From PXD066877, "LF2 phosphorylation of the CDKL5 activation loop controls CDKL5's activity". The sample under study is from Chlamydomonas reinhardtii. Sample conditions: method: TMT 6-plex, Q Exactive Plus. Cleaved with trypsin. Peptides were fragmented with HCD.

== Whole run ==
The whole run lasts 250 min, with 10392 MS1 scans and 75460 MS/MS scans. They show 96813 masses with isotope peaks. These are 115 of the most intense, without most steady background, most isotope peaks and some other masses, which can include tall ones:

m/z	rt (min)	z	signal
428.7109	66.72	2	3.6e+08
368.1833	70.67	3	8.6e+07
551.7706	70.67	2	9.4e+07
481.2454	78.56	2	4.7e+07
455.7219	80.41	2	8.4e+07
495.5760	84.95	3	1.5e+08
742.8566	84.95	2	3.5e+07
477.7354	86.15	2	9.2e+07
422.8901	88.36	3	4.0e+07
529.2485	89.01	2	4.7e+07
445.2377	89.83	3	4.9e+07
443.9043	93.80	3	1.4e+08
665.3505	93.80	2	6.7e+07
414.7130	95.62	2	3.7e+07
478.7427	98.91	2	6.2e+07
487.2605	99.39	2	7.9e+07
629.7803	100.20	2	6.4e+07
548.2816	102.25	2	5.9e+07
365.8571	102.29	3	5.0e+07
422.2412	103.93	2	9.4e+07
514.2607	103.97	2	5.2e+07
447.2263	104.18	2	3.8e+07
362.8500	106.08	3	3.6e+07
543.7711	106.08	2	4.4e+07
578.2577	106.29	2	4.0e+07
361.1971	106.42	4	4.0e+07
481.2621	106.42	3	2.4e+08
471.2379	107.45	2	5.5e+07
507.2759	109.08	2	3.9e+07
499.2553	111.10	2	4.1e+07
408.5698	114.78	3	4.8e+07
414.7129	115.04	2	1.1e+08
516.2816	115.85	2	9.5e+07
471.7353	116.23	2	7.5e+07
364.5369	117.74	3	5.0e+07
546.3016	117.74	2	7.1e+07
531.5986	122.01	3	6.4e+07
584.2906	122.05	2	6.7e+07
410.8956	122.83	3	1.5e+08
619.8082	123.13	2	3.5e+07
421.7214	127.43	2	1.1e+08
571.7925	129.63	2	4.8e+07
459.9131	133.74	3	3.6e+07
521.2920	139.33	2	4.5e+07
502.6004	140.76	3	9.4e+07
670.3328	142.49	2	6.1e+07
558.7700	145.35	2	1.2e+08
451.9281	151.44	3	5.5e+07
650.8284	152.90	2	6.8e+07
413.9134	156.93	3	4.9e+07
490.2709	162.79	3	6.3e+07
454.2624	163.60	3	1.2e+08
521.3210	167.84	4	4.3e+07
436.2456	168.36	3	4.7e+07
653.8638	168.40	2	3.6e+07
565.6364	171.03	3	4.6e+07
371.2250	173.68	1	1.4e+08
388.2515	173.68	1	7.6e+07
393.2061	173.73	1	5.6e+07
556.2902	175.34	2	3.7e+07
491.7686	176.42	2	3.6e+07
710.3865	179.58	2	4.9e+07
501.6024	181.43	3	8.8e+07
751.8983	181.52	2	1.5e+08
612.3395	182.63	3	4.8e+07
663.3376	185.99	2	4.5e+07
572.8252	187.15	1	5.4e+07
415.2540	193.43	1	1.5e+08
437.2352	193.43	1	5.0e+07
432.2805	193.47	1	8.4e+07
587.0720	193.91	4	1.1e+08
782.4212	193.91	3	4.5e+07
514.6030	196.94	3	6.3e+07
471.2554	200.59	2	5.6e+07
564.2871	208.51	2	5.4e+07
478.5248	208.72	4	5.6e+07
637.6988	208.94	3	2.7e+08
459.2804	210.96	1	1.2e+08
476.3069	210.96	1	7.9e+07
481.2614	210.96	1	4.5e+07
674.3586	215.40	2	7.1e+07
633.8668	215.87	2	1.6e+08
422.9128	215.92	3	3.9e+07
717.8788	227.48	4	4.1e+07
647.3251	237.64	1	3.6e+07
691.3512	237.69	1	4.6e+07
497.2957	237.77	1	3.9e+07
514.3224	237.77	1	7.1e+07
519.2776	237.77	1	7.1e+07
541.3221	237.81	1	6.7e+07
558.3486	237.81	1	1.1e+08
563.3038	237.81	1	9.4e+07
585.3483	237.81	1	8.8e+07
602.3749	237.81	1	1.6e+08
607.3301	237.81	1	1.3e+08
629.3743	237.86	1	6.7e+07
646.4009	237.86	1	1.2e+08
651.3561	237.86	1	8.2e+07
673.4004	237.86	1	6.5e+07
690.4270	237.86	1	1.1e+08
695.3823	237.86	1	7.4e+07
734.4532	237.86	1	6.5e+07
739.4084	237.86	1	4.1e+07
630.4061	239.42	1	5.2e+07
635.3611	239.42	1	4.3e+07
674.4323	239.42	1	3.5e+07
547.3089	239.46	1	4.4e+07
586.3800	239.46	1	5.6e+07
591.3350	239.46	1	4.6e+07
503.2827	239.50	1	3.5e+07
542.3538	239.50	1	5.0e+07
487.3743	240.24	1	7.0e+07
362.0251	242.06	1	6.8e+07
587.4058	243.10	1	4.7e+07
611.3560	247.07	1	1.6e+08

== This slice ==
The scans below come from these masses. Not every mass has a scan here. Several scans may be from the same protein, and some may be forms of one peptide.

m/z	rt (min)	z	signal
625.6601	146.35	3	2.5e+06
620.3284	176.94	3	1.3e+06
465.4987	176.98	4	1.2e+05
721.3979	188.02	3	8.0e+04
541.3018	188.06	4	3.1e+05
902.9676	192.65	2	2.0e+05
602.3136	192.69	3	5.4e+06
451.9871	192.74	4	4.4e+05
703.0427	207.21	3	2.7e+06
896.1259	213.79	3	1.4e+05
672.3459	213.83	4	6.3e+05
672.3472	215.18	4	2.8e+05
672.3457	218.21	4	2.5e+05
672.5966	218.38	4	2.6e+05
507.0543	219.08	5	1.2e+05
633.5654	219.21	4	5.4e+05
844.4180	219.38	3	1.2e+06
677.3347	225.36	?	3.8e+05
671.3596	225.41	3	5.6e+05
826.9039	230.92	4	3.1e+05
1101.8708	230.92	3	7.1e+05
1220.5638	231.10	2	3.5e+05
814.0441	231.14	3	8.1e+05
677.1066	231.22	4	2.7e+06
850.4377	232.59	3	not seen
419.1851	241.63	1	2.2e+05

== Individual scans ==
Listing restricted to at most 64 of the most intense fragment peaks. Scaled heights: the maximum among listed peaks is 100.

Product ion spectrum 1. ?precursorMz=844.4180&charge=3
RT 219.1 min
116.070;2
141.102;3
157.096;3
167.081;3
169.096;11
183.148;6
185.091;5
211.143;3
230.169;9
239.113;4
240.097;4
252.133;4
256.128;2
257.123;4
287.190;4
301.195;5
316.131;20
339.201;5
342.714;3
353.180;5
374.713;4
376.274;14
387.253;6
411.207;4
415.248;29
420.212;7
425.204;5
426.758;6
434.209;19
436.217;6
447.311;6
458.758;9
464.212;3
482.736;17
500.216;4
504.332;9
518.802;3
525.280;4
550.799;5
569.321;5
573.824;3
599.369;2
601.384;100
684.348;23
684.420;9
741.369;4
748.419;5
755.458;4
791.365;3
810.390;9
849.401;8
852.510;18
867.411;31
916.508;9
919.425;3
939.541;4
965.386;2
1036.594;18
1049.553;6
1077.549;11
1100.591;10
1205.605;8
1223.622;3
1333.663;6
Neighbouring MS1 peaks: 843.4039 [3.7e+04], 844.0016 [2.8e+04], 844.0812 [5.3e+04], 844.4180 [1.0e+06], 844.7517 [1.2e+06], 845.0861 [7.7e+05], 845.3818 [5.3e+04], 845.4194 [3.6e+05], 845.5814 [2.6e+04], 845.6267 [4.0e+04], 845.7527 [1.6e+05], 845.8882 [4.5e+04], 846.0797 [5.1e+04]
What each peak is:
y1: 376.274
y2: 447.311
y3: 504.332
y4: 601.384
y4++: 301.195
y5: 748.419
y5++: 374.713
y7: 916.508
y7++: 458.758
y9: 1100.591
y9++: 550.799
b1: 287.190
b2: 415.248
b4: 569.321
b5: 684.348
b6: 741.369
b8: 965.386
y5-CH4SO: 684.420
y5-CH4SO++: 342.714
y6-CH4SO: 755.458
y7-CH4SO: 852.510
y7-CH4SO++: 426.758
y8-CH4SO: 939.541
y9-CH4SO: 1036.594
y9-CH4SO++: 518.802
b7-H3PO4: 810.390
b8-H3PO4: 867.411
b10-H3PO4: 1077.549
b11-H3PO4: 1205.605
b12-H3PO4: 1333.663
a2: 387.253
PA-CO internal: 141.102
PS-CO internal: 157.096
PS-H2O internal: 167.081
PA internal: 169.096
PL-CO internal: 183.148
PS internal: 185.091
PL internal: 211.143
SPA internal: 256.128
QQ internal: 257.123
PAM[+15.9949] internal: 316.131
PLQ internal: 339.201
PSPA internal: 353.180
PSPAM[+15.9949] internal: 500.216
intact tag: 230.169
Peptide call: [+229.1629]-GQPGDGS[+79.9663]GPLQQPSPAM[+15.9949]PGAK[+229.1629]
Confidence: 0.99
From: cGMP-dependent protein kinase (CPKG1, Q695H0)

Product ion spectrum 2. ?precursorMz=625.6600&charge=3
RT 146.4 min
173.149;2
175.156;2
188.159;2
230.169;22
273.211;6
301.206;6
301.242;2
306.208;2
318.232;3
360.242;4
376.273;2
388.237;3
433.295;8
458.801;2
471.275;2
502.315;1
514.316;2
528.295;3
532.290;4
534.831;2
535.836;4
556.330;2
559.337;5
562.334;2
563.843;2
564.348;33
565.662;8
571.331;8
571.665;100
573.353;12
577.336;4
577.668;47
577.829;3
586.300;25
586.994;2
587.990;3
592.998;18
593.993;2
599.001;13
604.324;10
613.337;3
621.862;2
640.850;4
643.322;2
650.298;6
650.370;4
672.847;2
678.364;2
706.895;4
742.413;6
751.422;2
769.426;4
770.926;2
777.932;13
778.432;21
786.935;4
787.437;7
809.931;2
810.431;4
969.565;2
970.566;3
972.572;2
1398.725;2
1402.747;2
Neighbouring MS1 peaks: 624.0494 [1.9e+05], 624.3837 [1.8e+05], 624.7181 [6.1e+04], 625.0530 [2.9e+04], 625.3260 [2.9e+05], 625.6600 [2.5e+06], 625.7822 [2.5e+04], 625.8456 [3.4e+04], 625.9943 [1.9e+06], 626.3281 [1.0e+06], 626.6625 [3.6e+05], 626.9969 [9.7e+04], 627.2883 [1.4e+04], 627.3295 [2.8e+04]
What each peak is:
y1: 376.273
y2: 433.295
y8++: 613.337
b1: 301.206
b2: 388.237
b4: 650.298
y3-H3PO4: 502.315
y4-H3PO4: 559.337
y5-H3PO4++: 458.801
y7-H3PO4++: 535.836
y8-H3PO4++: 564.348
y8-H2O++: 604.324
y9-H3PO4++: 621.862
b3-CH4SO: 471.275
b4-CH4SO: 586.300
b5-CH4SO: 643.322
b10-H3PO4++: 672.847
a1: 273.211
a2: 360.242
precursor-H3PO4+++: 592.998
intact tag: 230.169
Peptide call: [+229.1629]-ASM[+15.9949]DGPGK[+229.1629]GS[+79.9663]GK[+229.1629]
Confidence: 0.99
From: PAS domain-containing protein (CHLRE_17g708000v5, A0A2K3CPE2)

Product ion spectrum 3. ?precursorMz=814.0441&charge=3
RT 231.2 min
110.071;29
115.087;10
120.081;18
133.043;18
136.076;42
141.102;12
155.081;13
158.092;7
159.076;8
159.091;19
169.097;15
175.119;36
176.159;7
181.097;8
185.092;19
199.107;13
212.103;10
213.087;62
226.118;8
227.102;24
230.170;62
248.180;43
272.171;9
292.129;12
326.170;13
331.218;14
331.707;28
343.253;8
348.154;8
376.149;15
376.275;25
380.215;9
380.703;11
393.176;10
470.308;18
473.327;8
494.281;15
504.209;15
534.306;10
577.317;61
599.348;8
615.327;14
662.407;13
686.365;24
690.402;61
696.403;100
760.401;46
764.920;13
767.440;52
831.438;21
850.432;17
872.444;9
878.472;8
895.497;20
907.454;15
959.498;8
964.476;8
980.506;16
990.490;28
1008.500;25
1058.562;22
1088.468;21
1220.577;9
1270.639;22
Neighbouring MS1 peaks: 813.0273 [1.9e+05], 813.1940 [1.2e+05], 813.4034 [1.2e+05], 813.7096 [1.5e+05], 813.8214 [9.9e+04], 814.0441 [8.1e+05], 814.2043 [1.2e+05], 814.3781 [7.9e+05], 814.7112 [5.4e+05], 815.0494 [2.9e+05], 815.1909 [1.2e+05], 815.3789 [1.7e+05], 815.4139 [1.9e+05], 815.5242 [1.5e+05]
What each peak is:
y1: 175.119
y4: 534.306
y6: 760.401
y6++: 380.703
y7: 831.438
y8: 959.498
b1: 331.218
b2: 494.281
y1-NH3: 158.092
y4-CH4SO: 470.308
y5-CH4SO: 599.348
y6-CH4SO: 696.403
y7-CH4SO: 767.440
y8-CH4SO: 895.497
y9-CH4SO: 1058.562
y11-CH4SO: 1270.639
b3-H3PO4: 577.317
b4-H3PO4: 690.402
b5-H3PO4: 850.432
b6-H3PO4: 907.454
b7-H3PO4: 1008.500
b7-H2O: 1088.468
b9-H3PO4: 1220.577
PEV internal: 326.170
PDY internal: 376.149
PDYQ internal: 504.209
immonium C(cam): 133.043
immonium Y: 136.076
intact tag: 230.170
Peptide call: [+229.1629]-TYT[+79.9663]IC[+57.0215]GTPDYQAPEVIM[+15.9949]R
Confidence: 0.99
From: cGMP-dependent protein kinase (CPKG1, Q695H0)

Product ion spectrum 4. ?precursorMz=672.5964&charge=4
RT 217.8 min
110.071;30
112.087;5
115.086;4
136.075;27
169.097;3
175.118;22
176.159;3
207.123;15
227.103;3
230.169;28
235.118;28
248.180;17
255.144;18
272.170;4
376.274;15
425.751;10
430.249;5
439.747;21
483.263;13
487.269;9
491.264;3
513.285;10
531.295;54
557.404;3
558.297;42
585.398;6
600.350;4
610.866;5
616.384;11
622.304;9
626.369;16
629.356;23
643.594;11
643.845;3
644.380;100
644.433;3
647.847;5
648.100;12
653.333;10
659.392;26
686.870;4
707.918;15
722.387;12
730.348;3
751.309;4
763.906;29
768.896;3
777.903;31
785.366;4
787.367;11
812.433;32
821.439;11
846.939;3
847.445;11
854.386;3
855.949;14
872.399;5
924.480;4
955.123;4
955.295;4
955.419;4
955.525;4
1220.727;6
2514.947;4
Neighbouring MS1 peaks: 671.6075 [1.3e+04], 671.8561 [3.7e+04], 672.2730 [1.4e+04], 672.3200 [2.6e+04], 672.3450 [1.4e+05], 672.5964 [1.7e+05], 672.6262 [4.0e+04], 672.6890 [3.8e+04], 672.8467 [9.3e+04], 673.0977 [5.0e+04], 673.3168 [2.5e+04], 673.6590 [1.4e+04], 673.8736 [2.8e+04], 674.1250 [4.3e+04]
What each peak is:
y1: 175.118
y2: 272.170
y6: 558.297
y8: 730.348
y9: 787.367
y11++: 629.356
y12++: 686.870
y13++: 722.387
b2: 430.249
b3: 531.295
b4: 644.380
b6++: 439.747
b7++: 483.263
y2-NH3: 255.144
y14-H3PO4++: 763.906
y15-H3PO4++: 812.433
y16-H3PO4++: 855.949
y17-H3PO4++: 924.480
b3-H2O: 513.285
b4-H2O: 626.369
a4: 616.384
precursor-H3PO4++++: 647.847
AP internal: 169.097
PH-CO internal: 207.123
PH internal: 235.118
immonium H: 110.071
immonium R-NH3: 112.087
intact tag: 230.169
precursor-H3PO4++++ M+1: 648.100
Peptide call: [+229.1629]-EATLPHSPT[+79.9663]ADK[+229.1629]LGGDGGTAPR at M+1
Confidence: 0.65
Other contenders: [+229.1629]-EATLPHS[+79.9663]PTADK[+229.1629]LGGDGGTAPR at M+1, 0.35
From: PAS domain-containing protein (CHLRE_17g708000v5, A0A2K3CPE2)

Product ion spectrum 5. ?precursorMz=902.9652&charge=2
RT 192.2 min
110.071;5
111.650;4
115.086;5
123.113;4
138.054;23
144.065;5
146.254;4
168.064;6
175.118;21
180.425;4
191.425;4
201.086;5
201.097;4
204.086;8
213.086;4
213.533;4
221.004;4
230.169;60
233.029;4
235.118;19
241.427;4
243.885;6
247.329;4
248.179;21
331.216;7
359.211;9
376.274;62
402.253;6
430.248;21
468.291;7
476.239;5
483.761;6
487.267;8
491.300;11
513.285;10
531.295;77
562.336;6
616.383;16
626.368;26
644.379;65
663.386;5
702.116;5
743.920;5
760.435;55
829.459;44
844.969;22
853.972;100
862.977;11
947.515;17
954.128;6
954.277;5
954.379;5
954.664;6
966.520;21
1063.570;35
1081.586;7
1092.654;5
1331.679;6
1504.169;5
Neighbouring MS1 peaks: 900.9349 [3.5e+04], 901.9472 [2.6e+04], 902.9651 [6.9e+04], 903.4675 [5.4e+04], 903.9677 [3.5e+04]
What each peak is:
y1: 376.274
y2: 491.300
y3: 562.336
y4: 663.386
y5: 760.435
b1: 359.211
b2: 430.248
b3: 531.295
b4: 644.379
y6-H3PO4: 829.459
y7-H3PO4: 966.520
y7-H3PO4++: 483.761
y8-H3PO4: 1063.570
b3-H2O: 513.285
b4-H2O: 626.368
b7-H3PO4: 947.515
b11-H3PO4: 1331.679
a1: 331.216
a2: 402.253
a4: 616.383
precursor-H3PO4++: 853.972
PH internal: 235.118
immonium H: 110.071
intact tag: 230.169
Peptide call: [+229.1629]-EATLPHS[+79.9663]PTADK[+229.1629]
Confidence: 0.99
From: PAS domain-containing protein (CHLRE_17g708000v5, A0A2K3CPE2)

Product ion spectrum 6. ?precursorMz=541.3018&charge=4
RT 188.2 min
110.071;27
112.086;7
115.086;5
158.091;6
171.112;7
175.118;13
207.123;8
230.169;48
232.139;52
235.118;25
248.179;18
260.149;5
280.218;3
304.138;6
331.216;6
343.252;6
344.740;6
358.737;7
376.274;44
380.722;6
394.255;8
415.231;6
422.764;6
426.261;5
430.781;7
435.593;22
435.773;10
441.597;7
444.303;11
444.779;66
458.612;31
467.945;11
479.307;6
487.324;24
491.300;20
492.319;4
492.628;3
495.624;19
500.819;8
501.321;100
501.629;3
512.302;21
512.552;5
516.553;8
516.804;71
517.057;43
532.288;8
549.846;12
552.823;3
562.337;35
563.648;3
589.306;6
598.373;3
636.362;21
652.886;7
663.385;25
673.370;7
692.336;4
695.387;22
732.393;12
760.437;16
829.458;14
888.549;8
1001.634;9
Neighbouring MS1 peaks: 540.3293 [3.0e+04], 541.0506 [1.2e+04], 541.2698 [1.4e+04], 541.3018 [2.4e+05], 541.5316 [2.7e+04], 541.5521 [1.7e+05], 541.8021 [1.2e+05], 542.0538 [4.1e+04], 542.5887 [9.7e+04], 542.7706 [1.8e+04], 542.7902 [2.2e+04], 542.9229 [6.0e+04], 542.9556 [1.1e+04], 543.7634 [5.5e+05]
Relative to scan 5, this peptide measures about 357.26 Da heavier. Shared peaks include scan 5's y1, y2, y3, y4 and y5. Shifted by that mass: scan 5's b3 to 888.549 (b4 here), b4 to 1001.634 (b5 here).
What each peak is:
y1: 376.274
y2: 491.300
y3: 562.337
y4: 663.385
y5: 760.437
y5++: 380.722
b2++: 358.737
b3++: 394.255
b4: 888.549
b4++: 444.779
b5: 1001.634
b5++: 501.321
b6++: 549.846
y6-H3PO4: 829.458
y6-H3PO4++: 415.231
y8-H3PO4++: 532.288
b4-H2O++: 435.773
b5-H2O++: 492.319
b8-H3PO4++: 652.886
precursor-H3PO4++++: 516.804
PH-CO internal: 207.123
PH internal: 235.118
immonium H: 110.071
intact tag: 230.169
precursor-H3PO4++++ M+1: 517.057
Peptide call: [+229.1629]-K[+229.1629]EATLPHS[+79.9663]PTADK[+229.1629]
Confidence: 0.99
From: PAS domain-containing protein (CHLRE_17g708000v5, A0A2K3CPE2)

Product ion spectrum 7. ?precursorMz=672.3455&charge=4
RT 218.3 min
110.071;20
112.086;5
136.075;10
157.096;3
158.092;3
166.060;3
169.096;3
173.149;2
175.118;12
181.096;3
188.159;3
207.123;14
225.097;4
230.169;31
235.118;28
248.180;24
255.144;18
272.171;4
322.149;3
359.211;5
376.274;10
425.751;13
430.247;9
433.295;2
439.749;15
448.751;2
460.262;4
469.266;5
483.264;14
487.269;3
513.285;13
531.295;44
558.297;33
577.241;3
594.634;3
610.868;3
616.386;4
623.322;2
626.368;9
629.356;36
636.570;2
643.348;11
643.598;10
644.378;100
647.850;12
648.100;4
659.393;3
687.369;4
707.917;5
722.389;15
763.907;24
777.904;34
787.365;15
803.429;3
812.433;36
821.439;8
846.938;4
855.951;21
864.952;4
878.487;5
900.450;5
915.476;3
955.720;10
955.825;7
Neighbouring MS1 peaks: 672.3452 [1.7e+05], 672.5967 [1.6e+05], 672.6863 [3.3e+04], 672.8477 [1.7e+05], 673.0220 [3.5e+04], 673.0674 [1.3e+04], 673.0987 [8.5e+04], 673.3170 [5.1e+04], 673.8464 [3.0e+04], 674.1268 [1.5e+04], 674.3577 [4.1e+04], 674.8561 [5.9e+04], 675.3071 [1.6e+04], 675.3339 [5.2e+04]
Relative to scan 5, this peptide measures about 881.44 Da heavier. Shared peaks include scan 5's b1, b2, b3 and b4.
What each peak is:
y1: 175.118
y2: 272.171
y6: 558.297
y9: 787.365
y10: 900.450
y11++: 629.356
y13++: 722.389
b1: 359.211
b2: 430.247
b3: 531.295
b4: 644.378
b6: 878.487
b6++: 439.749
b7++: 483.264
y1-NH3: 158.092
y2-NH3: 255.144
y14-H3PO4++: 763.907
y15-H3PO4++: 812.433
y16-H3PO4++: 855.951
b3-H2O: 513.285
b4-H2O: 626.368
a4: 616.386
precursor-H3PO4++++: 647.850
AP internal: 169.096
PH-CO internal: 207.123
HS internal: 225.097
PH internal: 235.118
PHS internal: 322.149
immonium H: 110.071
immonium R-NH3: 112.086
intact tag: 230.169
precursor-H3PO4++++ M+1: 648.100
Peptide call: [+229.1629]-EATLPHSPT[+79.9663]ADK[+229.1629]LGGDGGTAPR
Confidence: 0.80
Other contenders: [+229.1629]-EATLPHS[+79.9663]PTADK[+229.1629]LGGDGGTAPR, 0.20
From: PAS domain-containing protein (CHLRE_17g708000v5, A0A2K3CPE2)

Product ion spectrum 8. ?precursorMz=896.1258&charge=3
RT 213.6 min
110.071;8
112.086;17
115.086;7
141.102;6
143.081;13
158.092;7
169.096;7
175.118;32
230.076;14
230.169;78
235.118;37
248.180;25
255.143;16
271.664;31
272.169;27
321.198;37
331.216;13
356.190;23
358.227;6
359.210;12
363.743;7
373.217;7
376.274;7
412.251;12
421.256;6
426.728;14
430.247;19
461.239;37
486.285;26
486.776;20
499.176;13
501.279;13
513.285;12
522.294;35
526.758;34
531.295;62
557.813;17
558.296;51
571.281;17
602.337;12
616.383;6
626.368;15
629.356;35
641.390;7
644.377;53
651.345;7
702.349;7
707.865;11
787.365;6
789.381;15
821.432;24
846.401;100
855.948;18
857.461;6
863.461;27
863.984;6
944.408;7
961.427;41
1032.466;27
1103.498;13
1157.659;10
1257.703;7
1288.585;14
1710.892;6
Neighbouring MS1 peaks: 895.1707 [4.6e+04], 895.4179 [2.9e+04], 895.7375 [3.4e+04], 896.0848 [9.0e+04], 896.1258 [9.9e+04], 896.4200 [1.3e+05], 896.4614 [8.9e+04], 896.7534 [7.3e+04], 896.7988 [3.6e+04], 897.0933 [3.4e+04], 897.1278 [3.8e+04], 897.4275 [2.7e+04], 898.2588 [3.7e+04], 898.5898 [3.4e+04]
Relative to scan 5, the neutral mass is about 881.44 Da heavier. Shared peaks include scan 5's b1, b2, b3 and b4. Shifted by that mass: scan 5's y1 to 1257.703 (y11 here).
What each peak is:
y1: 175.118
y2: 272.169
y5: 501.279
y6: 558.296
y9: 787.365
y11: 1257.703
y11++: 629.356
y15++: 821.432
b1: 359.210
b2: 430.247
b3: 531.295
b4: 644.377
y1-NH3: 158.092
y2-NH3: 255.143
y16-H3PO4: 1710.892
y16-H3PO4++: 855.948
b3-H2O: 513.285
b4-H2O: 626.368
a1: 331.216
a4: 616.383
precursor-H3PO4+++: 863.461
GGD internal: 230.076
immonium H: 110.071
immonium R-NH3: 112.086
intact tag: 230.169
Peptide call: [+229.1629]-EATLPHS[+79.9663]PTADK[+229.1629]LGGDGGTAPR
Confidence: 0.98
From: PAS domain-containing protein (CHLRE_17g708000v5, A0A2K3CPE2)

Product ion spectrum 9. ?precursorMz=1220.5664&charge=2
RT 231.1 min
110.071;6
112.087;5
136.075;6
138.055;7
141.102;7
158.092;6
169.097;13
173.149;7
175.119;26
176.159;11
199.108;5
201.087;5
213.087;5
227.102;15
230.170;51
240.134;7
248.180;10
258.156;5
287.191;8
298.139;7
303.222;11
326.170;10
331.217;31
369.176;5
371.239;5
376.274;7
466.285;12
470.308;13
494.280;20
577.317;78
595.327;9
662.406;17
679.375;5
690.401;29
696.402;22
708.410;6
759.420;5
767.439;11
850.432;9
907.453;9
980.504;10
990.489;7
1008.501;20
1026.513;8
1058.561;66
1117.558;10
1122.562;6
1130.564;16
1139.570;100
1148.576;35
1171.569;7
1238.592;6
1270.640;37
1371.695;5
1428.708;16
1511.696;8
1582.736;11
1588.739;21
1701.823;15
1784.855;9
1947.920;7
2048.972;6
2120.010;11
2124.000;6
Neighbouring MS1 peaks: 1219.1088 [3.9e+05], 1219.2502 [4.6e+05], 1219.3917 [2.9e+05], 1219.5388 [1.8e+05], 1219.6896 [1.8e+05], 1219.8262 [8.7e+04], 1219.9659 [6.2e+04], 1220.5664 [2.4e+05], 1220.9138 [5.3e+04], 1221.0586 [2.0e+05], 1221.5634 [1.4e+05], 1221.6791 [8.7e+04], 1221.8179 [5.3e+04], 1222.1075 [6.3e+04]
Same neutral mass as scan 3, in a different charge state and at about the same time. A modification may sit on another residue here, which would move the fragments between the two sites. Recurring here: that scan's b1, b2 and y1.
What each peak is:
y1: 175.119
y9: 1122.562
b1: 331.217
b2: 494.280
b3: 595.327
b4: 708.410
y1-NH3: 158.092
y2-CH4SO: 258.156
y3-CH4SO: 371.239
y4-CH4SO: 470.308
y6-CH4SO: 696.402
y7-CH4SO: 767.439
y9-CH4SO: 1058.561
y11-CH4SO: 1270.640
b3-H2O: 577.317
b4-H2O: 690.401
b5-H2O: 850.432
b6-H2O: 907.453
b7-H3PO4: 1008.501
b11-H3PO4: 1511.696
b12-H3PO4: 1582.736
a1: 303.222
a2: 466.285
precursor-H3PO4++: 1171.569
APE internal: 298.139
PEV internal: 326.170
immonium R-NH3: 112.087
immonium Y: 136.075
intact tag: 230.170
Peptide call: [+229.1629]-TYTIC[+57.0215]GT[+79.9663]PDYQAPEVIM[+15.9949]R
Confidence: 0.80
Other contenders: [+229.1629]-TYT[+79.9663]IC[+57.0215]GTPDYQAPEVIM[+15.9949]R, 0.15
From: cGMP-dependent protein kinase (CPKG1, Q695H0)

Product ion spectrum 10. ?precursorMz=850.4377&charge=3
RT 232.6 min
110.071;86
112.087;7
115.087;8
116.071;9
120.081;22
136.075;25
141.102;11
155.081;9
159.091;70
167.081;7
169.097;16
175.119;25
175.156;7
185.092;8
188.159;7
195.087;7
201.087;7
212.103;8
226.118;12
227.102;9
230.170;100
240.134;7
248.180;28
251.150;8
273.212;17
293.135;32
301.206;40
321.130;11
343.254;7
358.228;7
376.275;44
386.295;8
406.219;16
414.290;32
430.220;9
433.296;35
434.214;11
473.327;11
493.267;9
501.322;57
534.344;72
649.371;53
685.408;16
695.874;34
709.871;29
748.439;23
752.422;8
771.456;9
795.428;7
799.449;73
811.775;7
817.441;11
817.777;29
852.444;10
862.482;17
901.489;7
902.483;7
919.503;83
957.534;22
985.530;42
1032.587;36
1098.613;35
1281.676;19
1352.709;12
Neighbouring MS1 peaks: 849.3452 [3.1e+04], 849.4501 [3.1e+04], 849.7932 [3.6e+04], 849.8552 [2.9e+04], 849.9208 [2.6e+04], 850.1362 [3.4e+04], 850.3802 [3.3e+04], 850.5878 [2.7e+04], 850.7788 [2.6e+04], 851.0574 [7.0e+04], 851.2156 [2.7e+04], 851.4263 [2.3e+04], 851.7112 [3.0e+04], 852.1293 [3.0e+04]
What each peak is:
y1: 376.275
y2: 433.296
y3: 534.344
y4: 649.371
y5: 748.439
y6: 862.482
y7: 919.503
y8: 1032.587
b1: 301.206
b2: 414.290
b3: 501.322
b5: 685.408
b6: 799.449
b7: 985.530
b8: 1098.613
y7-H2O: 901.489
y7-NH3: 902.483
y12-H3PO4: 1352.709
b11-H3PO4: 1281.676
b12-H3PO4++: 709.871
a1: 273.212
a2: 386.295
a3: 473.327
a6: 771.456
a7: 957.534
precursor-H3PO4+++: 817.441
SP-H2O internal: 167.081
SP internal: 185.092
GH internal: 195.087
HL internal: 251.150
immonium H: 110.071
immonium W: 159.091
intact tag: 230.170
precursor-H3PO4+++ M+1: 817.777
Peptide call: [+229.1629]-ALSPSNWLGS[+79.9663]GHLGNVDTGK[+229.1629] at M+1
Confidence: 0.99
From: PAS domain-containing protein (CHLRE_17g708000v5, A0A2K3CPE2)

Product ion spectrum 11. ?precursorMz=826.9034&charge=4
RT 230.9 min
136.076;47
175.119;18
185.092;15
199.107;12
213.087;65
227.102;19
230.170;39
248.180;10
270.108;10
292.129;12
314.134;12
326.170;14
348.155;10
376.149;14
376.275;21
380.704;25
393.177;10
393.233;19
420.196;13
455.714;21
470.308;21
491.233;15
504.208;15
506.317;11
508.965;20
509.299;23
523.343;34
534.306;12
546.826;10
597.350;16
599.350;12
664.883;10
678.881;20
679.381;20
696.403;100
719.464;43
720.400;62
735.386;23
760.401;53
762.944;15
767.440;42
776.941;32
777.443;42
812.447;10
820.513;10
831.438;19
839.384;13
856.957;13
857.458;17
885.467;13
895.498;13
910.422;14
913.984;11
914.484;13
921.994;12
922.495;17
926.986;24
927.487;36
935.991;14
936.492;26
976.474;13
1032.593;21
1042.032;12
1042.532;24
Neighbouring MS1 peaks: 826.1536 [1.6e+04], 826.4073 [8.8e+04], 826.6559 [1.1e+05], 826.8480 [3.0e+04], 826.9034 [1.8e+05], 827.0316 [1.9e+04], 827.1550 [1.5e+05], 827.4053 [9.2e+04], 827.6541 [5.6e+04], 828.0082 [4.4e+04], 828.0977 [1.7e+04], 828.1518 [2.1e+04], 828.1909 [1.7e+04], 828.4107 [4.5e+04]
What each peak is:
y1: 175.119
y4: 534.306
y6: 760.401
y6++: 380.704
y7: 831.438
b1: 393.233
b2: 506.317
b5: 735.386
b6++: 546.826
b7++: 597.350
b8++: 678.881
y4-CH4SO: 470.308
y5-CH4SO: 599.350
y6-CH4SO: 696.403
y7-CH4SO: 767.440
y8-CH4SO: 895.498
b9-H3PO4++: 720.400
b10-H3PO4++: 776.941
b11-H3PO4++: 856.957
b12-H3PO4++: 885.467
b13-H3PO4++: 935.991
b13-NH3++: 976.474
b15-H3PO4++: 1042.032
TPD internal: 314.134
PEV internal: 326.170
PDY internal: 376.149
PDYQ internal: 504.208
immonium Y: 136.076
intact tag: 230.170
b8++ M+1: 679.381
b10-H3PO4++ M+1: 777.443
b11-H3PO4++ M+1: 857.458
b13-H3PO4++ M+1: 936.492
b15-H3PO4++ M+1: 1042.532
Peptide call: [+229.1629]-YIGGDK[+229.1629]TYT[+79.9663]IC[+57.0215]GTPDYQAPEVIM[+15.9949]R at M+2
Confidence: 0.90
From: cGMP-dependent protein kinase (CPKG1, Q695H0)

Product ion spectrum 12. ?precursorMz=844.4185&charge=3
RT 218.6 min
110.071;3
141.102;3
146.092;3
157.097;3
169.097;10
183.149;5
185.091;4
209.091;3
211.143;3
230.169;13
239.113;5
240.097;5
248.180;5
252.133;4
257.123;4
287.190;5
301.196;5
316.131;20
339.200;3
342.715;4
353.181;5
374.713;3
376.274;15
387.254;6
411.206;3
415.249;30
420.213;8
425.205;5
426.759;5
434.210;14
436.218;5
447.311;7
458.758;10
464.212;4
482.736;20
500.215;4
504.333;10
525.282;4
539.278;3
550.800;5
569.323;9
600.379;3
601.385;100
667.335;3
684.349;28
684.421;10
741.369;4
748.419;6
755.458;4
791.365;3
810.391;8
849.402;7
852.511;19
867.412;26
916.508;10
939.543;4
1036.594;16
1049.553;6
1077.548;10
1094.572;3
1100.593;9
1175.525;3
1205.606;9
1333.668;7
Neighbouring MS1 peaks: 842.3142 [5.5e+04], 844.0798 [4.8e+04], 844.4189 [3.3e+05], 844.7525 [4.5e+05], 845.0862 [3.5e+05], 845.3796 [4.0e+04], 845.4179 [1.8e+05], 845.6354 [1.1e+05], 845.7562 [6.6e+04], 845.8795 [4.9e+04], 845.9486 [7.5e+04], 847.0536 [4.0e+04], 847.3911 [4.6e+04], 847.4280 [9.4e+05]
The same precursor as scan 1. The peaks in common include scan 1's y4, y4++, y5, y5++, y7, y7++, y9 and y9++.
What each peak is:
y1: 376.274
y2: 447.311
y3: 504.333
y4: 601.385
y4++: 301.196
y5: 748.419
y5++: 374.713
y7: 916.508
y7++: 458.758
y9: 1100.593
y9++: 550.800
b1: 287.190
b2: 415.249
b4: 569.323
b5: 684.349
b6: 741.369
b10: 1175.525
y5-CH4SO: 684.421
y5-CH4SO++: 342.715
y6-CH4SO: 755.458
y7-CH4SO: 852.511
y7-CH4SO++: 426.759
y8-CH4SO: 939.543
y9-CH4SO: 1036.594
b7-H3PO4: 810.391
b8-H3PO4: 867.412
b10-H3PO4: 1077.548
b11-H3PO4: 1205.606
b12-H3PO4: 1333.668
a2: 387.254
PA-CO internal: 141.102
PS-CO internal: 157.097
PA internal: 169.097
PL-CO internal: 183.149
PS internal: 185.091
PL internal: 211.143
QQ internal: 257.123
PAM[+15.9949] internal: 316.131
PLQ internal: 339.200
PSPA internal: 353.181
PSPAM[+15.9949] internal: 500.215
intact tag: 230.169
Peptide call: [+229.1629]-GQPGDGS[+79.9663]GPLQQPSPAM[+15.9949]PGAK[+229.1629]
Confidence: 0.99
From: cGMP-dependent protein kinase (CPKG1, Q695H0)

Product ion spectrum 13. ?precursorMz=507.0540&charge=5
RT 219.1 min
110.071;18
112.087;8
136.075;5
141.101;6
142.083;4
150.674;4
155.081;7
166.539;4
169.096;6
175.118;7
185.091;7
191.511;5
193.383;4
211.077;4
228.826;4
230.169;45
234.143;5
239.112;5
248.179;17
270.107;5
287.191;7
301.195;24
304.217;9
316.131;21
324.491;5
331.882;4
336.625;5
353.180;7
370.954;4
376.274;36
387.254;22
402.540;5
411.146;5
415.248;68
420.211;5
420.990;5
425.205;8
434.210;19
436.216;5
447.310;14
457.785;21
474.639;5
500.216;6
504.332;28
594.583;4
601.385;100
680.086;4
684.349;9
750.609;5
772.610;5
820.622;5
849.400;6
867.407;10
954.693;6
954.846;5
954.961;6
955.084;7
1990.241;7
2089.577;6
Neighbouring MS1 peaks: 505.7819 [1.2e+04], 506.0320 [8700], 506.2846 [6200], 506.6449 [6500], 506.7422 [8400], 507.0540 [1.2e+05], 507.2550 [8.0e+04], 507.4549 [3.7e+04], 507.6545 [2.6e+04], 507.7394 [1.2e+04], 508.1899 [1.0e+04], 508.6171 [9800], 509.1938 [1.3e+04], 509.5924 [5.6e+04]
The same neutral mass as scan 12, at another charge and at about the same time. Recurring here: that scan's b1, b2, b5, y1, y2, y3, y4 and y4++.
What each peak is:
y1: 376.274
y2: 447.310
y3: 504.332
y4: 601.385
y4++: 301.195
b1: 287.191
b2: 415.248
b5: 684.349
b8-H3PO4: 867.407
a2: 387.254
PA-CO internal: 141.101
PG internal: 155.081
PA internal: 169.096
PS internal: 185.091
PGD internal: 270.107
PAM[+15.9949] internal: 316.131
PSPA internal: 353.180
PSPAM[+15.9949] internal: 500.216
intact tag: 230.169
Peptide call: [+229.1629]-GQPGDGS[+79.9663]GPLQQPSPAM[+15.9949]PGAK[+229.1629]
Confidence: 0.85
From: cGMP-dependent protein kinase (CPKG1, Q695H0)

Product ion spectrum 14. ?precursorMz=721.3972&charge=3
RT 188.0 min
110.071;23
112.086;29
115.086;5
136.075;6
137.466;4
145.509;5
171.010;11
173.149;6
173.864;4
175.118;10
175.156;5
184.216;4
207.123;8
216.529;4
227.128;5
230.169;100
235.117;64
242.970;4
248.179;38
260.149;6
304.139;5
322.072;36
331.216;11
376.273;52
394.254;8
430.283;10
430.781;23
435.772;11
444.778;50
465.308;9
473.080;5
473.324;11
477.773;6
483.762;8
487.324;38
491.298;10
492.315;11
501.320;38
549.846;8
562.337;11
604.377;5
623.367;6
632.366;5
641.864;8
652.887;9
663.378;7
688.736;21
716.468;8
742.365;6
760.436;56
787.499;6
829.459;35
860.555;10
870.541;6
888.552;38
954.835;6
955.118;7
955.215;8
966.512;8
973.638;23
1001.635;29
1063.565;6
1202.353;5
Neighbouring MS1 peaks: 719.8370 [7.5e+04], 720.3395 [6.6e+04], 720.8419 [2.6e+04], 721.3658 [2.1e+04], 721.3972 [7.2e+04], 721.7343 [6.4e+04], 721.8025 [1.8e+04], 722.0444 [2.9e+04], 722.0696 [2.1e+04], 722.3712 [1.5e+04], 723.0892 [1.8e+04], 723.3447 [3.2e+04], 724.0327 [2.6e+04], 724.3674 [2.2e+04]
The same neutral mass as scan 6, in a different charge state and at about the same time. Recurring here: that scan's b5, b5++, b6++, y1, y2, y3, y4 and y5.
What each peak is:
y1: 376.273
y2: 491.298
y3: 562.337
y4: 663.378
y5: 760.436
b2: 716.468
b3: 787.499
b3++: 394.254
b4: 888.552
b4++: 444.778
b5: 1001.635
b5++: 501.320
b6++: 549.846
y6-H3PO4: 829.459
y7-H3PO4: 966.512
y7-H3PO4++: 483.762
y8-H3PO4: 1063.565
b4-H2O: 870.541
b4-H2O++: 435.772
b5-H2O++: 492.315
b8-H3PO4++: 652.887
a4: 860.555
a5: 973.638
precursor-H3PO4+++: 688.736
PH-CO internal: 207.123
PH internal: 235.117
immonium H: 110.071
intact tag: 230.169
Peptide call: [+229.1629]-K[+229.1629]EATLPHS[+79.9663]PTADK[+229.1629]
Confidence: 0.99
From: PAS domain-containing protein (CHLRE_17g708000v5, A0A2K3CPE2)

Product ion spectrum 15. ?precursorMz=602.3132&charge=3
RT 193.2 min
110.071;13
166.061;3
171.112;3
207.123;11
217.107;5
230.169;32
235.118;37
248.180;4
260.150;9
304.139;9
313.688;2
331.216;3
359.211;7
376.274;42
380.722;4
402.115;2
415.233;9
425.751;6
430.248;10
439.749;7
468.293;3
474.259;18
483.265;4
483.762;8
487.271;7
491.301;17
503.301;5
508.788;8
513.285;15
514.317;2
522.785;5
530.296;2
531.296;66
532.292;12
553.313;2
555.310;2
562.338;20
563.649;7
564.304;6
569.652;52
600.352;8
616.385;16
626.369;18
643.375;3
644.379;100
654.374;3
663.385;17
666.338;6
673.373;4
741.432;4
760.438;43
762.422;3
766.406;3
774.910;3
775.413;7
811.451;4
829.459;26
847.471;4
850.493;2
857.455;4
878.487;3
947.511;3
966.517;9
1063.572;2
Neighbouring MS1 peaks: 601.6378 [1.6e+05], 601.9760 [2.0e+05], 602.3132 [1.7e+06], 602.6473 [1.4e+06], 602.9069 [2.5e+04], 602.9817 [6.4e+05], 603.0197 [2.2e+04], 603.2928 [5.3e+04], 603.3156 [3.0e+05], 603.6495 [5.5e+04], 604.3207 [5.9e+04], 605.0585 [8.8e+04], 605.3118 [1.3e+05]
Same neutral mass as scan 5, in a different charge state. The peaks in common include that scan's b2, b3, b4, y1, y2, y3, y4 and y5.
What each peak is:
y1: 376.274
y2: 491.301
y3: 562.338
y4: 663.385
y5: 760.438
y5++: 380.722
b1: 359.211
b2: 430.248
b3: 531.296
b4: 644.379
b5: 741.432
b6: 878.487
b6++: 439.749
y6-H3PO4: 829.459
y6-H3PO4++: 415.233
y7-H3PO4: 966.517
y7-H3PO4++: 483.762
y8-H3PO4: 1063.572
y8-H3PO4++: 532.292
b3-H2O: 513.285
b4-H2O: 626.369
b7-H3PO4: 947.511
b7-H3PO4++: 474.259
b8-H3PO4++: 522.785
b11-H3PO4++: 666.338
a1: 331.216
a3: 503.301
a4: 616.385
a6: 850.493
precursor-H3PO4+++: 569.652
PH-CO internal: 207.123
PH internal: 235.118
PHS[+79.9663] internal: 402.115
immonium H: 110.071
intact tag: 230.169
Peptide call: [+229.1629]-EATLPHS[+79.9663]PTADK[+229.1629]
Confidence: 0.99
From: PAS domain-containing protein (CHLRE_17g708000v5, A0A2K3CPE2)

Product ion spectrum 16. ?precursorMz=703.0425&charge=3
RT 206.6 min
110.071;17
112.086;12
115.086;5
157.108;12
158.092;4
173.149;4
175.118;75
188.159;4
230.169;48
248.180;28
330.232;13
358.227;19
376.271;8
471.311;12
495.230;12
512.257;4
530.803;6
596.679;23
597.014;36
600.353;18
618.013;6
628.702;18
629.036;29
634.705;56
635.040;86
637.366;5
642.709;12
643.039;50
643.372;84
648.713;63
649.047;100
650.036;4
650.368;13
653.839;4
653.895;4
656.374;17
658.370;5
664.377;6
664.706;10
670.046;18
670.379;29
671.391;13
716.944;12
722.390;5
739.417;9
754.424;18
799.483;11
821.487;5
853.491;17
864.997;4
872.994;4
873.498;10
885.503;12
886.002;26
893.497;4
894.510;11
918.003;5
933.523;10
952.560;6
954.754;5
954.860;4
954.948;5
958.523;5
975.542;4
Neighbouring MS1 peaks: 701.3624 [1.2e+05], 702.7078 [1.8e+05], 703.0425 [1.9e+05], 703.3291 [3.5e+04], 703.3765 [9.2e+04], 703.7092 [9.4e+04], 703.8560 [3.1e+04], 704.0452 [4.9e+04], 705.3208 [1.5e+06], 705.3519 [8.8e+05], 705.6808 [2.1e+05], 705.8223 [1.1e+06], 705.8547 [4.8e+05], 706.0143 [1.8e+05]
What each peak is: -
Peptide call: unidentified

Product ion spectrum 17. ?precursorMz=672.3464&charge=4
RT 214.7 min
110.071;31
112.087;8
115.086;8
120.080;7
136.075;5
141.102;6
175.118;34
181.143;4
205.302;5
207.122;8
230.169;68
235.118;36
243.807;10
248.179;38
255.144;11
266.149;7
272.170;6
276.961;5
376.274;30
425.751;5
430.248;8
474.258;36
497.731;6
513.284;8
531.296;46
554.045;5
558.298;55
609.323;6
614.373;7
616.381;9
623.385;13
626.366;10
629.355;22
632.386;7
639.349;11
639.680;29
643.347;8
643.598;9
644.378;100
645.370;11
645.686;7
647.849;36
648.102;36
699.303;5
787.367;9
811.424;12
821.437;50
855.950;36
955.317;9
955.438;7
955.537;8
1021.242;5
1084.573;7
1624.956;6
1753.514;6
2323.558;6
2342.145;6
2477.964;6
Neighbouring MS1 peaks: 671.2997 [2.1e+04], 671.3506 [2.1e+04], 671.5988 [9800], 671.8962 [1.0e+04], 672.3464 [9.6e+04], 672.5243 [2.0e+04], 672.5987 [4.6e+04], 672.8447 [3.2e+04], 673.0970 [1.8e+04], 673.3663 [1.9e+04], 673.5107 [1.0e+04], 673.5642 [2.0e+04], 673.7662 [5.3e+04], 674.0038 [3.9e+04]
Same neutral mass as scan 8, at another charge. Recurring here: scan 8's b3, b4, y1, y2, y6, y9, y11++ and y15++.
What each peak is:
y1: 175.118
y2: 272.170
y6: 558.298
y9: 787.367
y11++: 629.355
y15++: 821.437
b2: 430.248
b3: 531.296
b4: 644.378
y2-NH3: 255.144
y16-H3PO4++: 855.950
b3-H2O: 513.284
b4-H2O: 626.366
b7-H3PO4++: 474.258
a4: 616.381
precursor-H3PO4++++: 647.849
PH-CO internal: 207.122
PH internal: 235.118
TADK[+229.1629] internal: 645.370
immonium H: 110.071
immonium R-NH3: 112.087
intact tag: 230.169
precursor-H3PO4++++ M+1: 648.102
Peptide call: [+229.1629]-EATLPHS[+79.9663]PTADK[+229.1629]LGGDGGTAPR
Confidence: 0.90
From: PAS domain-containing protein (CHLRE_17g708000v5, A0A2K3CPE2)

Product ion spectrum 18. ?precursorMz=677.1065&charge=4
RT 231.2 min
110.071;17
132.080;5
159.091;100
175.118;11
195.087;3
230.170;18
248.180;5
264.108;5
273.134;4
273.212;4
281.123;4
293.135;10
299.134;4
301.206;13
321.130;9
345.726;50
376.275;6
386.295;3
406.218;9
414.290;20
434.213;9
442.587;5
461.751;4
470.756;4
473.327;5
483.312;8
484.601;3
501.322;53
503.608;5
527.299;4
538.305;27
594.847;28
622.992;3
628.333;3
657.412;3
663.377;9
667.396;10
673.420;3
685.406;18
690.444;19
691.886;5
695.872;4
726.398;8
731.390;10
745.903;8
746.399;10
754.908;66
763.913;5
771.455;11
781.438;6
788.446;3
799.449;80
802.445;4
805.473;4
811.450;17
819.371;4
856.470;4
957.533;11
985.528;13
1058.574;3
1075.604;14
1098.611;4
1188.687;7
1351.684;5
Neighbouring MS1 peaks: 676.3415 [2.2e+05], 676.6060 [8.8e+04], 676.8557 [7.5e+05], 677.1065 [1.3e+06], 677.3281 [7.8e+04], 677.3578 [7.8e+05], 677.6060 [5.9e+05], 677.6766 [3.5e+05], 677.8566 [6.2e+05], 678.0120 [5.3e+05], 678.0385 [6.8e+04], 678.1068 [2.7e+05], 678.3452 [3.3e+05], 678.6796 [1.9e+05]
What each peak is:
y1: 175.118
y4: 690.444
y4++: 345.726
y5: 805.473
y8: 1075.604
y8++: 538.305
y9: 1188.687
y9++: 594.847
y10++: 663.377
y10+++: 442.587
y11++: 691.886
b1: 301.206
b2: 414.290
b3: 501.322
b5: 685.406
b6: 799.449
b7: 985.528
b8: 1098.611
y4-NH3: 673.420
y5-NH3: 788.446
y8-NH3: 1058.574
y12-H3PO4++: 726.398
y13-H3PO4++: 754.908
y14-H3PO4++: 811.450
b3-H2O: 483.312
b5-H2O: 667.396
b6-H2O: 781.438
a1: 273.212
a2: 386.295
a3: 473.327
a5: 657.412
a6: 771.455
a7: 957.533
GH internal: 195.087
PSN-H2O internal: 281.123
PSN internal: 299.134
immonium H: 110.071
immonium W: 159.091
intact tag: 230.170
Peptide call: [+229.1629]-ALSPSNWLGS[+79.9663]GHLGNVDTGK[+229.1629]R at M+1
Confidence: 0.99
From: PAS domain-containing protein (CHLRE_17g708000v5, A0A2K3CPE2)

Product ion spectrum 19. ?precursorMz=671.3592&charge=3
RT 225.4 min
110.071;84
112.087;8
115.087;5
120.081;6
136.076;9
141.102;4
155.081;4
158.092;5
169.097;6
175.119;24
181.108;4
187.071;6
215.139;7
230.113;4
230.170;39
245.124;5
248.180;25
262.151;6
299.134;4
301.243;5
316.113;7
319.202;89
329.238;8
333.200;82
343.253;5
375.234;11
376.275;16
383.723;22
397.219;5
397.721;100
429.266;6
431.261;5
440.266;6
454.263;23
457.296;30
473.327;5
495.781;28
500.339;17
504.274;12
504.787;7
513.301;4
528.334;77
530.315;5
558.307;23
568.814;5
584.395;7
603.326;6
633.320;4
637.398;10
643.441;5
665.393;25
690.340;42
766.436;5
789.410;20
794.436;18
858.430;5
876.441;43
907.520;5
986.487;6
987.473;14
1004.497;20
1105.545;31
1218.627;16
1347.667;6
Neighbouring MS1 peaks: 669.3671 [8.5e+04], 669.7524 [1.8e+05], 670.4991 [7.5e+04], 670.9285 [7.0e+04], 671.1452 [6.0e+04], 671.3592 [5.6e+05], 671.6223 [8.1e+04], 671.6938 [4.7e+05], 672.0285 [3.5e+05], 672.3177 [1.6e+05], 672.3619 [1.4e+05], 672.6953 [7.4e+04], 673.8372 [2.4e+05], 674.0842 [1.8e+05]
What each peak is:
y1: 175.119
y2: 262.151
y3: 375.234
y4: 504.274
y5: 633.320
y6: 690.340
y7: 789.410
y8: 876.441
y9: 1004.497
y10: 1105.545
y11: 1218.627
y12: 1347.667
b1: 329.238
b2: 457.296
b3: 528.334
b4: 665.393
b4++: 333.200
b5: 794.436
b5++: 397.721
b6: 907.520
b6++: 454.263
b7++: 504.787
b8++: 568.814
y1-NH3: 158.092
y2-NH3: 245.124
y8-H2O: 858.430
y9-H2O: 986.487
y9-NH3: 987.473
b2-NH3: 440.266
b7-H2O++: 495.781
b9-H2O++: 603.326
a1: 301.243
a3: 500.339
a4: 637.398
a5: 766.436
GE internal: 187.071
LT internal: 215.139
TQ internal: 230.113
GEE internal: 316.113
immonium H: 110.071
immonium R-NH3: 112.087
intact tag: 230.170
Peptide call: [+229.1629]-VQAHELTQSVGEEISR
Confidence: 0.99
From: Dynein regulatory complex protein 9 (DRC9, A8HQ54)

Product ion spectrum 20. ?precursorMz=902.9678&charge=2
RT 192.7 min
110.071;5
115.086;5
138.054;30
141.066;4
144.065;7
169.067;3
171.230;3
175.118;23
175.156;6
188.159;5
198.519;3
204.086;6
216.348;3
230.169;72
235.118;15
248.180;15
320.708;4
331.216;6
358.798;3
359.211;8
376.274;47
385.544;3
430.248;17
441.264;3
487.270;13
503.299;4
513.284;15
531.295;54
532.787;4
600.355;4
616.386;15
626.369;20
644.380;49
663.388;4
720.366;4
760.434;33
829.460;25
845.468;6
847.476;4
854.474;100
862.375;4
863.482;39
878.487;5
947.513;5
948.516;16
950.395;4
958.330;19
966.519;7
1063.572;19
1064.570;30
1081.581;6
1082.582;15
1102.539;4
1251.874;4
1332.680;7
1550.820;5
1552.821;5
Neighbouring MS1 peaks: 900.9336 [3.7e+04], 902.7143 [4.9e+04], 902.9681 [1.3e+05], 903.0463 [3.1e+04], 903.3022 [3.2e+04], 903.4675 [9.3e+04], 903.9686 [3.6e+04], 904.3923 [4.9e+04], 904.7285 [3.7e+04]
Same neutral mass as scan 15, at another charge and at about the same time. Recurring here: that scan's b1, b2, b3, b4, b6, y1, y4 and y5.
What each peak is:
y1: 376.274
y4: 663.388
y5: 760.434
b1: 359.211
b2: 430.248
b3: 531.295
b4: 644.380
b6: 878.487
y6-H3PO4: 829.460
y7-H3PO4: 966.519
y8-H3PO4: 1063.572
b3-H2O: 513.284
b4-H2O: 626.369
b7-H3PO4: 947.513
a1: 331.216
a3: 503.299
a4: 616.386
immonium H: 110.071
intact tag: 230.169
Peptide call: [+229.1629]-EATLPHS[+79.9663]PTADK[+229.1629]
Confidence: 0.99
From: PAS domain-containing protein (CHLRE_17g708000v5, A0A2K3CPE2)

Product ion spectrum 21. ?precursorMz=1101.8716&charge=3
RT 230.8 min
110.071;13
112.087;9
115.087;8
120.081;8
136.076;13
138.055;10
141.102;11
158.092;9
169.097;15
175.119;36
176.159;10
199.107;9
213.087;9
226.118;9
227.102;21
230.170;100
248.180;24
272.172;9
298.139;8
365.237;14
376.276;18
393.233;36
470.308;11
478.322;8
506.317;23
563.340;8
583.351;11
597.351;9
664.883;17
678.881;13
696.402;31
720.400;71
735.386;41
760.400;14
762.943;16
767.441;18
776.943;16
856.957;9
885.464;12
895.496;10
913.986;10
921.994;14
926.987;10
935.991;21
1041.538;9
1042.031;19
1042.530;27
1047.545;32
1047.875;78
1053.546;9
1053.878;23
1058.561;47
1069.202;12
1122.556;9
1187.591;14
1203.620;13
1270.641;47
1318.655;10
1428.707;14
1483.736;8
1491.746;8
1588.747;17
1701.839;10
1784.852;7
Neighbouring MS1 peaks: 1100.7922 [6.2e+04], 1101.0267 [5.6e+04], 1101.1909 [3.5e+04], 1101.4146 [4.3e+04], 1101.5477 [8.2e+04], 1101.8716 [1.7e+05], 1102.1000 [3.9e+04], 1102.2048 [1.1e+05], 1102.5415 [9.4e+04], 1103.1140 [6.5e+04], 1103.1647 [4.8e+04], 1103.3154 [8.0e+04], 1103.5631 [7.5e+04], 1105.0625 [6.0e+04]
What each peak is:
y1: 175.119
y6: 760.400
y9: 1122.556
b1: 393.233
b2: 506.317
b3: 563.340
b5: 735.386
b7++: 597.351
b8++: 678.881
y1-NH3: 158.092
y4-CH4SO: 470.308
y6-CH4SO: 696.402
y7-CH4SO: 767.441
y8-CH4SO: 895.496
y9-CH4SO: 1058.561
y11-CH4SO: 1270.641
y13-CH4SO: 1428.707
y14-CH4SO: 1588.747
b9-H3PO4++: 720.400
b10-H3PO4++: 776.943
b11-H3PO4++: 856.957
b12-H3PO4++: 885.464
b13-H3PO4++: 935.991
b15-H3PO4++: 1042.031
b17-H3PO4++: 1187.591
a1: 365.237
a2: 478.322
APE internal: 298.139
immonium R-NH3: 112.087
immonium Y: 136.076
intact tag: 230.170
b15-H3PO4++ M+1: 1042.530
Peptide call: [+229.1629]-YIGGDK[+229.1629]TYT[+79.9663]IC[+57.0215]GTPDYQAPEVIM[+15.9949]R at M+1
Confidence: 0.85
From: cGMP-dependent protein kinase (CPKG1, Q695H0)

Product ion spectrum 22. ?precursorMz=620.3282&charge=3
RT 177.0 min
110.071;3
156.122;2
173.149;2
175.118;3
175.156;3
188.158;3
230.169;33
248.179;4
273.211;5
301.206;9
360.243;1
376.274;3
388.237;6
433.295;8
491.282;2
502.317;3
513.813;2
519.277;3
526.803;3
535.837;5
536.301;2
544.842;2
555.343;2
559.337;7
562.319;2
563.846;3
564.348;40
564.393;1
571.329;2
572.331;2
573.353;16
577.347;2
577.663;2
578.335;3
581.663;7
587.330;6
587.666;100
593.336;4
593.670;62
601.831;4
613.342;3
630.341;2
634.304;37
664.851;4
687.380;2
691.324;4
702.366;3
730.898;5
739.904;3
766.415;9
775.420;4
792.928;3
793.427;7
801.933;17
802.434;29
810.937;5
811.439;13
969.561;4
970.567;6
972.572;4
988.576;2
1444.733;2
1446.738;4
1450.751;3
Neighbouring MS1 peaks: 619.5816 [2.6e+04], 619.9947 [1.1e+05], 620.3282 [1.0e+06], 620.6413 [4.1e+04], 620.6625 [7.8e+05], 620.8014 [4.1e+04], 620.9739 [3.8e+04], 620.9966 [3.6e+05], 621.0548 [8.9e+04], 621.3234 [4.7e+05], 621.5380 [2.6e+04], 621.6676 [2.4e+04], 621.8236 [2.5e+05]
Against scan 2, this peptide measures about 16.00 Da lighter. Shared peaks include that scan's b1, b2, y1, y2 and y8++. Moved by the same mass: that scan's b4 to 634.304.
What each peak is:
y1: 376.274
y2: 433.295
y6++: 536.301
y8++: 613.342
b1: 301.206
b2: 388.237
b3: 519.277
b4: 634.304
b5: 691.324
b8++: 601.831
b9++: 630.341
y3-H3PO4: 502.317
y4-H3PO4: 559.337
y7-H3PO4++: 535.837
y8-H3PO4++: 564.348
y10-H3PO4++: 687.380
y11-H3PO4++: 730.898
b10-H3PO4++: 664.851
a1: 273.211
a2: 360.243
a3: 491.282
precursor-H3PO4+++: 587.666
intact tag: 230.169
Peptide call: [+229.1629]-ASMDGPGK[+229.1629]GS[+79.9663]GK[+229.1629]
Confidence: 0.99
From: PAS domain-containing protein (CHLRE_17g708000v5, A0A2K3CPE2)

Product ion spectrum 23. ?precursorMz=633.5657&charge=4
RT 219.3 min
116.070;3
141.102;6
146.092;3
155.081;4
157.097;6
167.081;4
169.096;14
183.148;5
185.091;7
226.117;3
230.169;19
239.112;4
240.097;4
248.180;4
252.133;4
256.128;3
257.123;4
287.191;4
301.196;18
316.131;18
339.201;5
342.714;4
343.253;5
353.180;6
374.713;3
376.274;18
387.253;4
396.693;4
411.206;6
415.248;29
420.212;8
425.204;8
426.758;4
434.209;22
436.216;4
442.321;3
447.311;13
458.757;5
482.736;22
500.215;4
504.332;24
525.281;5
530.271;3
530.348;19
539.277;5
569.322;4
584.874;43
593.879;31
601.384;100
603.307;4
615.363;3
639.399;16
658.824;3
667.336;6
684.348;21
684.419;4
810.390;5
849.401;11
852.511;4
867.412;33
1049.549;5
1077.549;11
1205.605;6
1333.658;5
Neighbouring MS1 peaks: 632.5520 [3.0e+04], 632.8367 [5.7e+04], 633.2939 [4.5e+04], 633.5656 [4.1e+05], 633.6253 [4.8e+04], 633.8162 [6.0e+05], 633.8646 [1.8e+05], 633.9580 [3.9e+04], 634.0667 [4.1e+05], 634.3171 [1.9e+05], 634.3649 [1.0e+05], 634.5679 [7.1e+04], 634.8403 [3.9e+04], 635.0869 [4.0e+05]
The same neutral mass as scan 12, in a different charge state. The peaks in common include that scan's b5, y1, y2, y3, y4, y4++, y5++ and y7++.
What each peak is:
y1: 376.274
y2: 447.311
y3: 504.332
y4: 601.384
y4++: 301.196
y5++: 374.713
y7++: 458.757
b1: 287.191
b2: 415.248
b4: 569.322
b5: 684.348
y5-CH4SO: 684.419
y5-CH4SO++: 342.714
y7-CH4SO: 852.511
y7-CH4SO++: 426.758
b7-H3PO4: 810.390
b8-H3PO4: 867.412
b10-H3PO4: 1077.549
b11-H3PO4: 1205.605
b12-H3PO4: 1333.658
a2: 387.253
PA-CO internal: 141.102
PG internal: 155.081
PS-CO internal: 157.097
PS-H2O internal: 167.081
PA internal: 169.096
PS internal: 185.091
QP internal: 226.117
SPA internal: 256.128
QQ internal: 257.123
PAM[+15.9949] internal: 316.131
PLQ internal: 339.201
PSPA internal: 353.180
PSPAM[+15.9949] internal: 500.215
intact tag: 230.169
Peptide call: [+229.1629]-GQPGDGS[+79.9663]GPLQQPSPAM[+15.9949]PGAK[+229.1629]
Confidence: 0.99
From: cGMP-dependent protein kinase (CPKG1, Q695H0)

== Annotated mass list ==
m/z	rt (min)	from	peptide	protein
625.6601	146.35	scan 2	[+229.1629]-ASM[+15.9949]DGPGK[+229.1629]GS[+79.9663]GK[+229.1629]	PAS domain-containing protein (A0A2K3CPE2)
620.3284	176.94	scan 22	[+229.1629]-ASMDGPGK[+229.1629]GS[+79.9663]GK[+229.1629]	PAS domain-containing protein (A0A2K3CPE2)
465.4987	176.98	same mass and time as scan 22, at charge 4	[+229.1629]-ASMDGPGK[+229.1629]GS[+79.9663]GK[+229.1629]	PAS domain-containing protein (A0A2K3CPE2)
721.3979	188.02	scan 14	[+229.1629]-K[+229.1629]EATLPHS[+79.9663]PTADK[+229.1629]	PAS domain-containing protein (A0A2K3CPE2)
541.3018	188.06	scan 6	[+229.1629]-K[+229.1629]EATLPHS[+79.9663]PTADK[+229.1629]	PAS domain-containing protein (A0A2K3CPE2)
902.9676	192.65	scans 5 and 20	[+229.1629]-EATLPHS[+79.9663]PTADK[+229.1629]	PAS domain-containing protein (A0A2K3CPE2)
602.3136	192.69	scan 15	[+229.1629]-EATLPHS[+79.9663]PTADK[+229.1629]	PAS domain-containing protein (A0A2K3CPE2)
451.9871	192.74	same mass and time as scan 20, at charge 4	[+229.1629]-EATLPHS[+79.9663]PTADK[+229.1629]	PAS domain-containing protein (A0A2K3CPE2)
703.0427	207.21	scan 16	unassigned	-
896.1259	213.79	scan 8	[+229.1629]-EATLPHS[+79.9663]PTADK[+229.1629]LGGDGGTAPR	PAS domain-containing protein (A0A2K3CPE2)
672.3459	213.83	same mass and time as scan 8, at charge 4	[+229.1629]-EATLPHS[+79.9663]PTADK[+229.1629]LGGDGGTAPR	PAS domain-containing protein (A0A2K3CPE2)
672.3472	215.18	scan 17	[+229.1629]-EATLPHS[+79.9663]PTADK[+229.1629]LGGDGGTAPR	PAS domain-containing protein (A0A2K3CPE2)
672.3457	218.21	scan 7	[+229.1629]-EATLPHSPT[+79.9663]ADK[+229.1629]LGGDGGTAPR (site uncertain)	PAS domain-containing protein (A0A2K3CPE2)
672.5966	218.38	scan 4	[+229.1629]-EATLPHSPT[+79.9663]ADK[+229.1629]LGGDGGTAPR at M+1 (site uncertain)	PAS domain-containing protein (A0A2K3CPE2)
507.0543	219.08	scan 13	[+229.1629]-GQPGDGS[+79.9663]GPLQQPSPAM[+15.9949]PGAK[+229.1629]	CPKG1
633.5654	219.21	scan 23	[+229.1629]-GQPGDGS[+79.9663]GPLQQPSPAM[+15.9949]PGAK[+229.1629]	CPKG1
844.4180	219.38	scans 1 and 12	[+229.1629]-GQPGDGS[+79.9663]GPLQQPSPAM[+15.9949]PGAK[+229.1629]	CPKG1
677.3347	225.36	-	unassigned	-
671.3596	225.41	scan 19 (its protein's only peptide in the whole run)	[+229.1629]-VQAHELTQSVGEEISR	DRC9 (rests on one peptide)
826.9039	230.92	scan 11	[+229.1629]-YIGGDK[+229.1629]TYT[+79.9663]IC[+57.0215]GTPDYQAPEVIM[+15.9949]R at M+2	CPKG1
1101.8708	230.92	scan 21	[+229.1629]-YIGGDK[+229.1629]TYT[+79.9663]IC[+57.0215]GTPDYQAPEVIM[+15.9949]R at M+1	CPKG1
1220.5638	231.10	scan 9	[+229.1629]-TYTIC[+57.0215]GT[+79.9663]PDYQAPEVIM[+15.9949]R (site uncertain)	CPKG1
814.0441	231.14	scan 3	[+229.1629]-TYT[+79.9663]IC[+57.0215]GTPDYQAPEVIM[+15.9949]R	CPKG1
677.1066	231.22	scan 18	[+229.1629]-ALSPSNWLGS[+79.9663]GHLGNVDTGK[+229.1629]R at M+1	PAS domain-containing protein (A0A2K3CPE2)
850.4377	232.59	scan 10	[+229.1629]-ALSPSNWLGS[+79.9663]GHLGNVDTGK[+229.1629] at M+1	PAS domain-containing protein (A0A2K3CPE2)
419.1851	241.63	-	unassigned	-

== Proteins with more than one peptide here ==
- Scans 1, 3, 9, 11, 12, 13, 21 and 23: 3 peptides of cGMP-dependent protein kinase (CPKG1, Q695H0). These scans cover residues 65-85 and 851-874 of its 1027 residues.
- Scans 2, 4, 5, 6, 7, 8, 10, 14, 15, 17, 18, 20 and 22: 6 peptides of PAS domain-containing protein (CHLRE_17g708000v5, A0A2K3CPE2). These scans cover residues 1284-1306, 1762-1782 and 2095-2106 of its 2126 residues.